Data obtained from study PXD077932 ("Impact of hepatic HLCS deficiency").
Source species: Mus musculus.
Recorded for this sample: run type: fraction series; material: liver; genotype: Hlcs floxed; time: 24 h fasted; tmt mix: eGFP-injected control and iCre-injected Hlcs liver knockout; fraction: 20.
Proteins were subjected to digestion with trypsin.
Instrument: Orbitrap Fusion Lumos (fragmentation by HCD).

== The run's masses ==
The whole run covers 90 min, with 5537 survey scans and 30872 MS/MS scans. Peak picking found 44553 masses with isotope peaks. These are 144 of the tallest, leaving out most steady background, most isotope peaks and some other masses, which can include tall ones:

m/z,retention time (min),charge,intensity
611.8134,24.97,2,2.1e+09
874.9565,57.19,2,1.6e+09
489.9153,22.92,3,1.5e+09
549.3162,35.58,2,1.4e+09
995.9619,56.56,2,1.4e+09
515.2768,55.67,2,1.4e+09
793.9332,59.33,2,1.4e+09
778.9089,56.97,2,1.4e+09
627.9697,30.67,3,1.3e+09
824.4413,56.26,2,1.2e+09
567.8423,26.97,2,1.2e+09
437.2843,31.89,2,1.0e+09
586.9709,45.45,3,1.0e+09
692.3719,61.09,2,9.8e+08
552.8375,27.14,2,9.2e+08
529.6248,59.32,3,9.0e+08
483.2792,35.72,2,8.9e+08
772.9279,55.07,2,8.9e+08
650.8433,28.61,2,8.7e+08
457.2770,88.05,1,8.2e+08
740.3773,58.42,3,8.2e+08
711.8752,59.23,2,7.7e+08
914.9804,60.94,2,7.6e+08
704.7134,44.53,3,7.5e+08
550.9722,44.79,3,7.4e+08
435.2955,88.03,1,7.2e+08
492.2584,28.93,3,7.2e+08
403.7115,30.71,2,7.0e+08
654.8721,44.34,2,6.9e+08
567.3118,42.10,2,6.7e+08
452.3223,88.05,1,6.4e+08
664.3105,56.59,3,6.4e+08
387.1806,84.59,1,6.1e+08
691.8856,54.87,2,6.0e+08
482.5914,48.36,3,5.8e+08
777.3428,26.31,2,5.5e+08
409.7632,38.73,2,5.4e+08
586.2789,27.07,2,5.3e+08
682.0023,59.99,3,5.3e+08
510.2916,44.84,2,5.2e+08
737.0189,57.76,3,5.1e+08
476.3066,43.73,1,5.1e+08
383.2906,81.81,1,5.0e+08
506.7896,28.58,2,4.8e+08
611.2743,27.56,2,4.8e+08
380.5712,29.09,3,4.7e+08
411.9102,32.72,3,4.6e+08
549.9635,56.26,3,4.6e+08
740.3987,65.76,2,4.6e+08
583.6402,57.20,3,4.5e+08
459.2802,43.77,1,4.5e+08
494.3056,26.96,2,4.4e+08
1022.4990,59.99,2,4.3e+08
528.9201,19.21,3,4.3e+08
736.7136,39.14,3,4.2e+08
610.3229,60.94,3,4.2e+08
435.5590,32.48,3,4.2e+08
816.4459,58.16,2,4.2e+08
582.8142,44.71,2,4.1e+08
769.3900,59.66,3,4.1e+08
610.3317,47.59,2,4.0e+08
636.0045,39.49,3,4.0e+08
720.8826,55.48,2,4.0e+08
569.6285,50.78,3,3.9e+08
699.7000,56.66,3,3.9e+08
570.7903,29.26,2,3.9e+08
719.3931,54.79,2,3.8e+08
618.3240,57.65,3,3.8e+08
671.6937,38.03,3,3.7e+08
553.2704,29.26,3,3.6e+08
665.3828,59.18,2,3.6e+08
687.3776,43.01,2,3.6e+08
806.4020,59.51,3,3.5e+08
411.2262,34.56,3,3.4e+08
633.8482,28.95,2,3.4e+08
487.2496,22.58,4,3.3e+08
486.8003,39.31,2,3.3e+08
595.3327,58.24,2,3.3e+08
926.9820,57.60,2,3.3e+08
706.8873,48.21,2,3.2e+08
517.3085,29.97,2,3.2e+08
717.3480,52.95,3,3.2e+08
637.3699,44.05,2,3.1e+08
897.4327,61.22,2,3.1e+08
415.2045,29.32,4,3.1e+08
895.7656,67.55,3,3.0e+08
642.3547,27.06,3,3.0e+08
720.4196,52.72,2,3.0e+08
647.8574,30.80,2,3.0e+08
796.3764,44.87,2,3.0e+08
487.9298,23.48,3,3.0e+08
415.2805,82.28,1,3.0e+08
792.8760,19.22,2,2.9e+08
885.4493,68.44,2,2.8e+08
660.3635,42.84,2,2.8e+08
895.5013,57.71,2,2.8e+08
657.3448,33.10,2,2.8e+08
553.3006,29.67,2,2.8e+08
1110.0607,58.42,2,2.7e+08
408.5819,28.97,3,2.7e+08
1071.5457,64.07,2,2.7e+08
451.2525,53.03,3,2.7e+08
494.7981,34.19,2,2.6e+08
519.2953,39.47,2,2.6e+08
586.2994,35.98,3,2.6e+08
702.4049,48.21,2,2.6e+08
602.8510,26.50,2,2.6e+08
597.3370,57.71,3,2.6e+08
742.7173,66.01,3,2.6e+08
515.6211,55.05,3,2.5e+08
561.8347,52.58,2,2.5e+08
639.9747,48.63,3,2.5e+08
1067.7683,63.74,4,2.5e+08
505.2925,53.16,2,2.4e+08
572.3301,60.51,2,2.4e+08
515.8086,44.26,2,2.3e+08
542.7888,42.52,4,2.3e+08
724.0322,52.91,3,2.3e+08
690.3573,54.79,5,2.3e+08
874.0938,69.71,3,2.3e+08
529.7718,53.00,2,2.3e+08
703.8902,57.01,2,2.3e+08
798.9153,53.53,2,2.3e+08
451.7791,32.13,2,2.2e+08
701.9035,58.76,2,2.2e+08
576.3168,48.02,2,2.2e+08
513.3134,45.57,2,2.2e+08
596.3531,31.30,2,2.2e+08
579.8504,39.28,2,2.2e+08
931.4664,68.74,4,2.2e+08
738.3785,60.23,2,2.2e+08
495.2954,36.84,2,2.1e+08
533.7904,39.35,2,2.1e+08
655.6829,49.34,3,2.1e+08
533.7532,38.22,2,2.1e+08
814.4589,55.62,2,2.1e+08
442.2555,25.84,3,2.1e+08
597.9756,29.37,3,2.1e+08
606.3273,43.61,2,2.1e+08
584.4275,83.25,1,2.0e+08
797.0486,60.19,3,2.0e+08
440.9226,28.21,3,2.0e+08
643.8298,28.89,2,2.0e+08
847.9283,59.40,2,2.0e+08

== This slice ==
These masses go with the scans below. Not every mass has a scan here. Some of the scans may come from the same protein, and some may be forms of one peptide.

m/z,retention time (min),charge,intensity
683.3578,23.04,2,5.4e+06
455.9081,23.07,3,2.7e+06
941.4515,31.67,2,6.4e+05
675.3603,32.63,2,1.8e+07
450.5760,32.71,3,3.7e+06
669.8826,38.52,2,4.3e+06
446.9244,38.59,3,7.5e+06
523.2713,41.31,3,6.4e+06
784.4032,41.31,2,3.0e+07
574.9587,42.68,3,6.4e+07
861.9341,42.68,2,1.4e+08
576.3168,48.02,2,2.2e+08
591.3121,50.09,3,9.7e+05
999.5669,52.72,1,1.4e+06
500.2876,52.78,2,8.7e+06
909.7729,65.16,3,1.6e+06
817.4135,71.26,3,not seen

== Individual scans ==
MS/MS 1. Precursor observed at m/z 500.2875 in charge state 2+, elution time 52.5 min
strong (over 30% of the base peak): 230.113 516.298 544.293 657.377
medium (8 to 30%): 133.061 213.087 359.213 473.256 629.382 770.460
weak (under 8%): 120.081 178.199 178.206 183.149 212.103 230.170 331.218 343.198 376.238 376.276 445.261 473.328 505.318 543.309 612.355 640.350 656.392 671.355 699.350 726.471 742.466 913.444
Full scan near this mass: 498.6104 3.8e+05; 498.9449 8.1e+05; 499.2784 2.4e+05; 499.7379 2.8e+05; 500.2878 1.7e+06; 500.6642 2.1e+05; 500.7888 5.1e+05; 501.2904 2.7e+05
Peaks accounted for: 544.29 [b(3)]; 657.38 [b(4)]; 230.11 [y(2)]; 516.30 [a(3)]; 629.38 [a(4)]; 473.26 [b(2)]; 213.09 [y(2)-NH3]; 770.46 [b(5)]; 359.21 [b(1)]; 133.06 [y(1)]; 742.47 [a(5)]; 230.17 [intact tag]; 445.26 [a(2)]; 331.22 [a(1)]; 343.20 [y(3)]; 640.35 [b(4)-NH3]; 212.10 [y(2)-H2O]
Assignment: [+229.1629]-ENALLPN
Match probability: 0.99
Protein: Fumarylacetoacetase (Fah, P35505)

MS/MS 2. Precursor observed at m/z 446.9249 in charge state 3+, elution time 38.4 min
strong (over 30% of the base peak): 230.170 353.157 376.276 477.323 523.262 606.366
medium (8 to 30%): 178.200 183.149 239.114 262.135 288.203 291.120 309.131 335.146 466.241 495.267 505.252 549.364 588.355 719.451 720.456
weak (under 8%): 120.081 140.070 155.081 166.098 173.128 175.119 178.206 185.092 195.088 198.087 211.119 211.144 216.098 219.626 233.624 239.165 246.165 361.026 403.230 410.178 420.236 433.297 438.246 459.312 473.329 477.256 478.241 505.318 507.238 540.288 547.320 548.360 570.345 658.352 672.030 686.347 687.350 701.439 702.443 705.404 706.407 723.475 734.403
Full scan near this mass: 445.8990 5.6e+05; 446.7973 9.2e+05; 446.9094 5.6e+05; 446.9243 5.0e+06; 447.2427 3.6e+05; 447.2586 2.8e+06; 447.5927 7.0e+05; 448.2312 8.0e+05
Peaks accounted for: 523.26 [b(5)]; 477.32 [y(2)]; 376.28 [y(1)]; 353.16 [b(3)]; 606.37 [y(3)]; 230.17 [intact tag]; 588.36 [y(3)-H2O]; 239.11 [b(2)]; 505.25 [b(5)-H2O]; 183.15 [int. PL-CO]; 466.24 [b(4)]; 495.27 [a(5)]; 719.45 [y(4)]; 262.14 [b(5) 2+]; 335.15 [b(3)-H2O]; 701.44 [y(4)-H2O]; 438.25 [a(4)]; 239.17 [y(2) 2+]; 211.14 [int. PL]; 233.62 [b(4) 2+]; 216.10 [int. TN]; 211.12 [a(2)]; 155.08 [int. GP]; 198.09 [int. TN-H2O]; 459.31 [y(2)-H2O]
Assignment: HTNLGPLETK[+229.1629]
Match probability: 0.99
Protein: Complement component C8 alpha chain (C8a, Q8K182)

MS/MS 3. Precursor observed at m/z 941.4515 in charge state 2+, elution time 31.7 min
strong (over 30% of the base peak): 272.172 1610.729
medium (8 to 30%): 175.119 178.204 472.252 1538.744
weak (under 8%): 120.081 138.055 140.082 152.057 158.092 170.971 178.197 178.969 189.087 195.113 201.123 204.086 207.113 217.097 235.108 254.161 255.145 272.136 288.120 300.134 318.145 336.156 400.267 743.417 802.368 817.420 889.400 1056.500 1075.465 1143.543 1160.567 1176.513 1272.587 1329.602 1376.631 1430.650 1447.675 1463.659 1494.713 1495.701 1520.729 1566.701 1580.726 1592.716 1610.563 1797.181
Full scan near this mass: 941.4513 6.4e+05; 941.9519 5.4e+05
Peaks accounted for: 272.17 [y(2)]; 1610.73 [b(16)]; 175.12 [y(1)]; 472.25 [int. DTVR]; 1592.72 [b(16)-H2O]; 255.15 [y(2)-NH3]; 318.15 [b(3)-H2O]; 254.16 [y(2)-H2O]; 743.42 [y(6)]; 1495.70 [b(15)]; 1430.65 [y(14)-NH3]; 1329.60 [y(13)-NH3]; 120.08 [imm. F]; 158.09 [y(1)-NH3]; 1056.50 [y(10)-NH3]; 1447.68 [y(14)]; 1272.59 [y(12)-NH3]; 217.10 [b(2)-H2O]; 235.11 [b(2)]; 1160.57 [y(11)]; 288.12 [int. TGE]; 272.14 [int. RD]; 1143.54 [y(11)-NH3]; 201.12 [int. TV]; 207.11 [a(2)]; 189.09 [int. ST]; 336.16 [b(3)]
Assignment: FSTVTGESGSADTVRDPR
Match probability: 0.90
Protein: Catalase (Cat, P24270)

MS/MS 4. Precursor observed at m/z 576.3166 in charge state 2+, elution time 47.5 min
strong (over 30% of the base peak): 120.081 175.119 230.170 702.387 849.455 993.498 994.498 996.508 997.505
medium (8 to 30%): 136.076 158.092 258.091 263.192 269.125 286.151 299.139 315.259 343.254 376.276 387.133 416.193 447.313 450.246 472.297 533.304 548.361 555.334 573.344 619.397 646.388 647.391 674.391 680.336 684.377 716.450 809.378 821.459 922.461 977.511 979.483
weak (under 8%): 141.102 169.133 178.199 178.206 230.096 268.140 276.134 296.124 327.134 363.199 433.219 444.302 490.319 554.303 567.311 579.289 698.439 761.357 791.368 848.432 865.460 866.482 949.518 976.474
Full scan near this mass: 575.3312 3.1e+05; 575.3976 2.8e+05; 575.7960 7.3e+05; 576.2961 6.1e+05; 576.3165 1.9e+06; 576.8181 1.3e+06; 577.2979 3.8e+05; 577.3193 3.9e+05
Peaks accounted for: 702.39 [b(4)]; 230.17 [intact tag]; 175.12 [y(1)]; 849.46 [b(5)]; 120.08 [imm. F]; 809.38 [y(6)]; 573.34 [b(3)]; 450.25 [y(3)]; 680.34 [y(5)]; 472.30 [b(2)]; 674.39 [a(4)]; 343.25 [b(1)]; 821.46 [a(5)]; 315.26 [a(1)]; 286.15 [y(2)-NH3]; 158.09 [y(1)-NH3]; 977.51 [b(6)]; 555.33 [b(3)-H2O]; 684.38 [b(4)-H2O]; 444.30 [a(2)]; 567.31 [precursor-H2O 2+]; 276.13 [int. FQ]; 433.22 [y(3)-NH3]; 949.52 [a(6)]; 791.37 [y(6)-H2O]; 579.29 [y(4)]
Assignment: [+229.1629]-LETEFQR
Match probability: 0.99
Protein: Extracellular matrix protein 1 (Ecm1, Q61508)

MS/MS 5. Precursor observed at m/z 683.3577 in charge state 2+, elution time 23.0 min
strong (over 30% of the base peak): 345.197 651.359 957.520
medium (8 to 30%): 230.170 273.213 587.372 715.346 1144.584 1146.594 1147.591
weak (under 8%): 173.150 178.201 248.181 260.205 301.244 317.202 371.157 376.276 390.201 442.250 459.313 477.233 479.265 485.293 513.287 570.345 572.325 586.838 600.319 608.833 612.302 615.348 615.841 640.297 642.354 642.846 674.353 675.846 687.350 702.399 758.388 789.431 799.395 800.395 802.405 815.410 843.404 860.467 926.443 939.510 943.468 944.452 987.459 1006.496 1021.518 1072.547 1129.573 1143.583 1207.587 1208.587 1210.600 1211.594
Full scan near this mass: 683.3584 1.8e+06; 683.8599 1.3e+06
Peaks accounted for: 651.36 [precursor-CH4SO 2+]; 957.52 [y(7)-CH4SO]; 345.20 [b(1)]; 230.17 [intact tag]; 715.35 [b(5)]; 587.37 [y(3)-CH4SO]; 1021.52 [y(7)]; 376.28 [y(1)]; 789.43 [y(5)-CH4SO]; 459.31 [y(2)-CH4SO]; 815.41 [a(6)]; 843.40 [b(6)]; 702.40 [y(4)-CH4SO]; 513.29 [b(3)]; 926.44 [b(7)-CH4SO]; 317.20 [a(1)]; 860.47 [y(6)-CH4SO]; 600.32 [b(4)]; 485.29 [a(3)]; 687.35 [a(5)]; 674.35 [precursor-H2O 2+]; 572.33 [a(4)]; 442.25 [b(2)]; 371.16 [int. PASD]
Assignment: [+229.1629]-DPASDQM[+15.9949]K[+229.1629]
Match probability: 0.99
Protein: Catalase (Cat, P24270)

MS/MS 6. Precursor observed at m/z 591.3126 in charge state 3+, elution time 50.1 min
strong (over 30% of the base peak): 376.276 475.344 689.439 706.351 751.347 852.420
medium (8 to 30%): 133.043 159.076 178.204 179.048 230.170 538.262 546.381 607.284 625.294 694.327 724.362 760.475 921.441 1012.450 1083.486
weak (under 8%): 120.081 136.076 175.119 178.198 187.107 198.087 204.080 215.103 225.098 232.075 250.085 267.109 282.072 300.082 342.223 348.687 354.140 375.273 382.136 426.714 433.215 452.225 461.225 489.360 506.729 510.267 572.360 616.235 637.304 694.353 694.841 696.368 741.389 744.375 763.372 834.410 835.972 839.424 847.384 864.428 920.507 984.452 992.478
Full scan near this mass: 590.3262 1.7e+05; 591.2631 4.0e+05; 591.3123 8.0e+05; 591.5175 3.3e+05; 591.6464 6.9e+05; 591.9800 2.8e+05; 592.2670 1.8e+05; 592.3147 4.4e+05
Peaks accounted for: 376.28 [y(1)]; 475.34 [y(2)]; 689.44 [y(4)]; 852.42 [b(8)]; 706.35 [b(7)-H2O]; 625.29 [b(6)]; 230.17 [intact tag]; 724.36 [b(7)]; 133.04 [imm. C(cam)]; 1083.49 [b(10)]; 1012.45 [b(9)]; 538.26 [b(5)]; 607.28 [b(6)-H2O]; 159.08 [b(2)]; 760.48 [y(5)]; 510.27 [a(5)]; 187.11 [int. SV]; 452.23 [int. HSVQ]; 267.11 [int. EH]; 204.08 [int. C[+57.0215]A-CO]; 354.14 [int. EHS]; 426.71 [b(8) 2+]; 834.41 [b(8)-H2O]; 920.51 [y(6)]; 232.08 [int. C[+57.0215]A]; 506.73 [b(9) 2+]; 984.45 [a(9)]; 215.10 [int. VD]; 696.37 [a(7)]; 225.10 [int. HS]; 572.36 [y(3)-H2O]
Assignment: SALEHSVQC[+57.0215]AVDVK[+229.1629]
Match probability: 0.99
Protein: Catalase (Cat, P24270)

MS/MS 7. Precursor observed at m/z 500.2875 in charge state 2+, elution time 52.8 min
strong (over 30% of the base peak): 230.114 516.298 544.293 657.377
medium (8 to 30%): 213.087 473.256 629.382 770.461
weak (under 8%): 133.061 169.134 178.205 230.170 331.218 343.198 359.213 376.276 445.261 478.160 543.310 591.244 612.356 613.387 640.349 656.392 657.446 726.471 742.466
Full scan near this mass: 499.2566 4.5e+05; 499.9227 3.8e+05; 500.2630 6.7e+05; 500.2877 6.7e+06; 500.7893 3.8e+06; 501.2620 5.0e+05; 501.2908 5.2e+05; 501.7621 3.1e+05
Same precursor as scan 1 and at about the same time. The peaks in common include that scan's b(1), b(2), b(3), b(4), b(5), y(1), y(2) and y(3).
Peaks accounted for: 544.29 [b(3)]; 657.38 [b(4)]; 230.11 [y(2)]; 516.30 [a(3)]; 629.38 [a(4)]; 473.26 [b(2)]; 213.09 [y(2)-NH3]; 770.46 [b(5)]; 359.21 [b(1)]; 133.06 [y(1)]; 742.47 [a(5)]; 230.17 [intact tag]; 445.26 [a(2)]; 331.22 [a(1)]; 640.35 [b(4)-NH3]; 343.20 [y(3)]
Assignment: [+229.1629]-ENALLPN
Match probability: 0.99
Protein: Fumarylacetoacetase (Fah, P35505)

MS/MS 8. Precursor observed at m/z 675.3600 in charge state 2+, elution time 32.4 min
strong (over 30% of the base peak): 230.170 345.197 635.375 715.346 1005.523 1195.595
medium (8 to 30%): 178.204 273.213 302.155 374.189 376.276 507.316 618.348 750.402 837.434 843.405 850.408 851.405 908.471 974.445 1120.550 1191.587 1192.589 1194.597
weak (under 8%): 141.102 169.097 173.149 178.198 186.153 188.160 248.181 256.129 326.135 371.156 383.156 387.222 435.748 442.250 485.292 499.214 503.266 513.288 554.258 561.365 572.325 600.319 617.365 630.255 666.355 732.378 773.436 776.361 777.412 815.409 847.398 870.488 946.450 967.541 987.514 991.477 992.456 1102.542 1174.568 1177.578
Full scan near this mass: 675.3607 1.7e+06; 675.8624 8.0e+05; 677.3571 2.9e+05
Compared with scan 5, the neutral mass is about 16.00 Da lighter. Shared peaks include that scan's b(1), b(2), b(3), b(4), b(5), b(6) and y(1). Moved by the same mass: scan 5's y(7) to 1005.52.
Peaks accounted for: 1005.52 [y(7)]; 345.20 [b(1)]; 230.17 [intact tag]; 635.38 [y(3)]; 715.35 [b(5)]; 376.28 [y(1)]; 837.43 [y(5)]; 843.41 [b(6)]; 507.32 [y(2)]; 974.45 [b(7)]; 618.35 [y(3)-NH3]; 750.40 [y(4)]; 908.47 [y(6)]; 513.29 [b(3)]; 485.29 [a(3)]; 666.36 [precursor-H2O 2+]; 503.27 [y(7) 2+]; 987.51 [y(7)-H2O]; 600.32 [b(4)]; 442.25 [b(2)]; 946.45 [a(7)]; 499.21 [int. PASDQ]; 371.16 [int. PASD]; 141.10 [int. PA-CO]; 617.37 [y(3)-H2O]; 169.10 [int. PA]; 815.41 [a(6)]; 630.26 [int. PASDQM]; 572.33 [a(4)]; 256.13 [int. PAS]
Assignment: [+229.1629]-DPASDQMK[+229.1629]
Match probability: 0.99
Protein: Catalase (Cat, P24270)

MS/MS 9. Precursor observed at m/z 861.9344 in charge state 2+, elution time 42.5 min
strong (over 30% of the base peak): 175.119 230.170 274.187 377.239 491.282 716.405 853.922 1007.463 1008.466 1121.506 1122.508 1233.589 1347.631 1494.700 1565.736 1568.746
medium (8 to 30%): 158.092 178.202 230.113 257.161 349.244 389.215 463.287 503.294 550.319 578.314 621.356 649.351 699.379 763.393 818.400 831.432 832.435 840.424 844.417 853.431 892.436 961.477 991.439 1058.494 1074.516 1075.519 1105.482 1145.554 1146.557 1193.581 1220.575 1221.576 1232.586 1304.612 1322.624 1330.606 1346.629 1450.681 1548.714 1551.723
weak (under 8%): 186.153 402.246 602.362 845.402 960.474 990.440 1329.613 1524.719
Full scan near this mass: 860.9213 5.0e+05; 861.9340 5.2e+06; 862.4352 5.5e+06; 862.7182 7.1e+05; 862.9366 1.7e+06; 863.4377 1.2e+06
Peaks accounted for: 230.17 [intact tag]; 716.41 [y(6)]; 274.19 [y(2)]; 1008.47 [b(7) 13C]; 175.12 [y(1)]; 1007.46 [b(7)]; 1121.51 [b(8)]; 377.24 [b(1)]; 491.28 [b(2)]; 649.35 [b(4)]; 349.24 [a(1)]; 578.31 [b(3)]; 763.39 [b(5)]; 832.44 [y(7) 13C]; 831.43 [y(7)]; 1346.63 [y(12)]; 892.44 [b(6)]; 257.16 [y(2)-NH3]; 1232.59 [y(11)]; 550.32 [a(3)]; 158.09 [y(1)-NH3]; 503.29 [y(4)]; 1074.52 [y(9)]; 230.11 [int. TQ]; 1145.55 [y(10)]; 621.36 [a(4)]; 1220.58 [b(9)]; 961.48 [y(8) 13C]; 991.44 [b(7)-NH3 13C]; 699.38 [y(6)-NH3]; 463.29 [a(2)]; 402.25 [y(3)]; 1329.61 [y(12)-NH3]; 990.44 [b(7)-NH3]; 602.36 [y(5)]; 960.47 [y(8)]
Assignment: [+229.1629]-FNSANEDNVTQVR
Match probability: 0.99
Protein: Catalase (Cat, P24270)

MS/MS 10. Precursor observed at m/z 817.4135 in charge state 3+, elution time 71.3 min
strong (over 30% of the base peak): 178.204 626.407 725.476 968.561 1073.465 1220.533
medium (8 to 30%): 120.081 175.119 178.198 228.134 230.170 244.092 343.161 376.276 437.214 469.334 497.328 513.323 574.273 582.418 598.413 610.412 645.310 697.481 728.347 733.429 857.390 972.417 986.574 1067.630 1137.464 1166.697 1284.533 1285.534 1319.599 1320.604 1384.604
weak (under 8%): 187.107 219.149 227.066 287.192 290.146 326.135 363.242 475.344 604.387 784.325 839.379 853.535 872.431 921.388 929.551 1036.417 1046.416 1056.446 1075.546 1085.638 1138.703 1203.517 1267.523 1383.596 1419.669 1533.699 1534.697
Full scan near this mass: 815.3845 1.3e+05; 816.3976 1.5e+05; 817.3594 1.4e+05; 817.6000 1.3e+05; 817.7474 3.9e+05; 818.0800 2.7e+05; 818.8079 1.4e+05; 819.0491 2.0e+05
Peaks accounted for: 968.56 [b(7)]; 626.41 [b(4)]; 1220.53 [y(10)-CH4SO]; 725.48 [b(5)]; 1073.47 [y(9)-CH4SO]; 244.09 [int. QD]; 120.08 [imm. F]; 513.32 [b(3)]; 175.12 [y(1)]; 857.39 [y(7)-CH4SO]; 343.16 [int. VQD]; 972.42 [y(8)-CH4SO]; 645.31 [y(5)]; 1067.63 [b(8)]; 1319.60 [y(11)-CH4SO]; 697.48 [a(5)]; 598.41 [a(4)]; 437.21 [y(3)]; 1285.53 [y(10) 13C]; 1284.53 [y(10)]; 728.35 [y(6)-CH4SO]; 574.27 [y(4)]; 230.17 [intact tag]; 1166.70 [b(9)]; 1137.46 [y(9)]; 228.13 [int. VQ]; 1036.42 [y(8)]; 921.39 [y(7)]; 1534.70 [y(13)-CH4SO 13C]; 1533.70 [y(13)-CH4SO]; 1138.70 [a(9)]; 287.19 [b(1)]; 853.54 [b(6)]; 290.15 [y(2)]; 1383.60 [y(11)]
Assignment: [+229.1629]-GP[+15.9949]LLVQDVVFTDEM[+15.9949]AHFDR
Match probability: 0.70
Protein: Catalase (Cat, P24270), if the peptide is right

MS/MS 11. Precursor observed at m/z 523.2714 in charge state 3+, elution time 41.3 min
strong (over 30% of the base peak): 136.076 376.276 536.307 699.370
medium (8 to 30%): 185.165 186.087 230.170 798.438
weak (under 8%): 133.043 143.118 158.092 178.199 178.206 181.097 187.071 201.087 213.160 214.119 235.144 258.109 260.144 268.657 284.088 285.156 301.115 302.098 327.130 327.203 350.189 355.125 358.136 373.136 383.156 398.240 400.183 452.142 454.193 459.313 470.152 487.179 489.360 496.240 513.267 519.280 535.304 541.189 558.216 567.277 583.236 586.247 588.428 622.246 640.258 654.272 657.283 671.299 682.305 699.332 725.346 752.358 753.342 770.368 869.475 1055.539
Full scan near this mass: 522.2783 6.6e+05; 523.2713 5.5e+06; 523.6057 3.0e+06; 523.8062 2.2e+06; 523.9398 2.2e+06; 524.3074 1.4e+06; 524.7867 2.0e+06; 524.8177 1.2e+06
Peaks accounted for: 536.31 [y(2)]; 699.37 [y(3)]; 376.28 [y(1)]; 136.08 [imm. Y]; 185.17 [a(2)]; 230.17 [intact tag]; 798.44 [y(4)]; 186.09 [int. NA]; 268.66 [y(2) 2+]; 213.16 [b(2)]; 327.20 [b(3)]; 373.14 [int. ADGE]; 699.33 [b(7)]; 258.11 [int. GEA]; 869.48 [y(5)]; 770.37 [b(8)]; 301.12 [int. NAD]; 302.10 [int. DGE]; 187.07 [int. AD]; 350.19 [y(3) 2+]; 753.34 [b(8)-NH3]; 519.28 [y(2)-NH3]; 133.04 [imm. C(cam)]; 158.09 [int. NA-CO]; 682.31 [b(7)-NH3]; 513.27 [b(5)]; 398.24 [b(4)]; 284.09 [int. DGE-H2O]; 214.12 [int. VN]; 285.16 [int. VNA]; 358.14 [int. NADG]; 752.36 [b(8)-H2O]; 1055.54 [y(7)]; 400.18 [int. VNAD]; 260.14 [y(2)-NH3 2+]; 201.09 [int. EA]; 496.24 [b(5)-NH3]
Assignment: LVNADGEAVYC[+57.0215]K[+229.1629]
Match probability: 0.99
Protein: Catalase (Cat, P24270)

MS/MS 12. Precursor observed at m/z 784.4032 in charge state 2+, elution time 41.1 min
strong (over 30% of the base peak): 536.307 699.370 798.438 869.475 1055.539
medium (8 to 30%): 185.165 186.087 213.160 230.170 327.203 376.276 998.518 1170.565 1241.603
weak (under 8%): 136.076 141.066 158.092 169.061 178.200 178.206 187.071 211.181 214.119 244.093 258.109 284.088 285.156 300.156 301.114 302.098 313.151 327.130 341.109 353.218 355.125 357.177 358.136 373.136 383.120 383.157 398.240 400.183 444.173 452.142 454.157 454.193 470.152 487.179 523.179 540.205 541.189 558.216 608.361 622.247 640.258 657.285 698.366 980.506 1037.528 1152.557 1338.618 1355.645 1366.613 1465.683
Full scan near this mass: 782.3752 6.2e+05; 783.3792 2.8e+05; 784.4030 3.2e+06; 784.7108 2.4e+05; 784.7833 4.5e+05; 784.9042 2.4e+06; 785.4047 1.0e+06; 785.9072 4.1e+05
The same neutral mass as scan 11, at another charge and at about the same time. The peaks in common include scan 11's b(3), b(4), y(1), y(2), y(3), y(4), y(5) and y(7).
Peaks accounted for: 699.37 [y(3)]; 536.31 [y(2)]; 869.48 [y(5)]; 798.44 [y(4)]; 1055.54 [y(7)]; 376.28 [y(1)]; 185.17 [a(2)]; 1170.57 [y(8)]; 230.17 [intact tag]; 213.16 [b(2)]; 327.20 [b(3)]; 186.09 [int. NA]; 1241.60 [y(9)]; 998.52 [y(6)]; 1355.65 [y(10)]; 301.11 [int. NAD]; 158.09 [int. NA-CO]; 373.14 [int. ADGE]; 214.12 [int. VN]; 302.10 [int. DGE]; 258.11 [int. GEA]; 284.09 [int. DGE-H2O]; 187.07 [int. AD]; 285.16 [int. VNA]; 398.24 [b(4)]; 980.51 [y(6)-H2O]; 1037.53 [y(7)-H2O]; 1152.56 [y(8)-H2O]; 400.18 [int. VNAD]; 358.14 [int. NADG]; 300.16 [int. EAV]; 244.09 [int. ADG]; 136.08 [imm. Y]; 1338.62 [y(10)-NH3]; 357.18 [int. GEAV]
Assignment: LVNADGEAVYC[+57.0215]K[+229.1629]
Match probability: 0.99
Protein: Catalase (Cat, P24270)

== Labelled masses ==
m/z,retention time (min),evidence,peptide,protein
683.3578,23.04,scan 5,[+229.1629]-DPASDQM[+15.9949]K[+229.1629],Cat
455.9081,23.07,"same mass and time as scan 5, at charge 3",[+229.1629]-DPASDQM[+15.9949]K[+229.1629],Cat
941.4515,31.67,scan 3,FSTVTGESGSADTVRDPR,Cat
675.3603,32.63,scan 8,[+229.1629]-DPASDQMK[+229.1629],Cat
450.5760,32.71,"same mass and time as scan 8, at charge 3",[+229.1629]-DPASDQMK[+229.1629],Cat
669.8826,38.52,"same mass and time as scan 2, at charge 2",HTNLGPLETK[+229.1629],C8a
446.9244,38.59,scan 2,HTNLGPLETK[+229.1629],C8a
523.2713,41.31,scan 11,LVNADGEAVYC[+57.0215]K[+229.1629],Cat
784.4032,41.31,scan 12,LVNADGEAVYC[+57.0215]K[+229.1629],Cat
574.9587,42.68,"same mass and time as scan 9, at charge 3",[+229.1629]-FNSANEDNVTQVR,Cat
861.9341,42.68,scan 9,[+229.1629]-FNSANEDNVTQVR,Cat
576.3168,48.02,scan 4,[+229.1629]-LETEFQR,Ecm1
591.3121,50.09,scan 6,SALEHSVQC[+57.0215]AVDVK[+229.1629],Cat
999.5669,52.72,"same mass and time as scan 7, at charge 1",[+229.1629]-ENALLPN,Fah
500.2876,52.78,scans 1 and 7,[+229.1629]-ENALLPN,Fah
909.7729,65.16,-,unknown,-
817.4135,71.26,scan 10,[+229.1629]-GP[+15.9949]LLVQDVVFTDEM[+15.9949]AHFDR (uncertain),"Cat, if the peptide is right"

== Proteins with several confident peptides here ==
- Scans 3, 5, 6, 8, 9, 11 and 12: 5 peptides of Catalase (Cat, P24270). These scans cover residues 6-13, 113-130, 222-233, 417-430 and 432-444 of its 527 residues. Scan 10 may belong here too.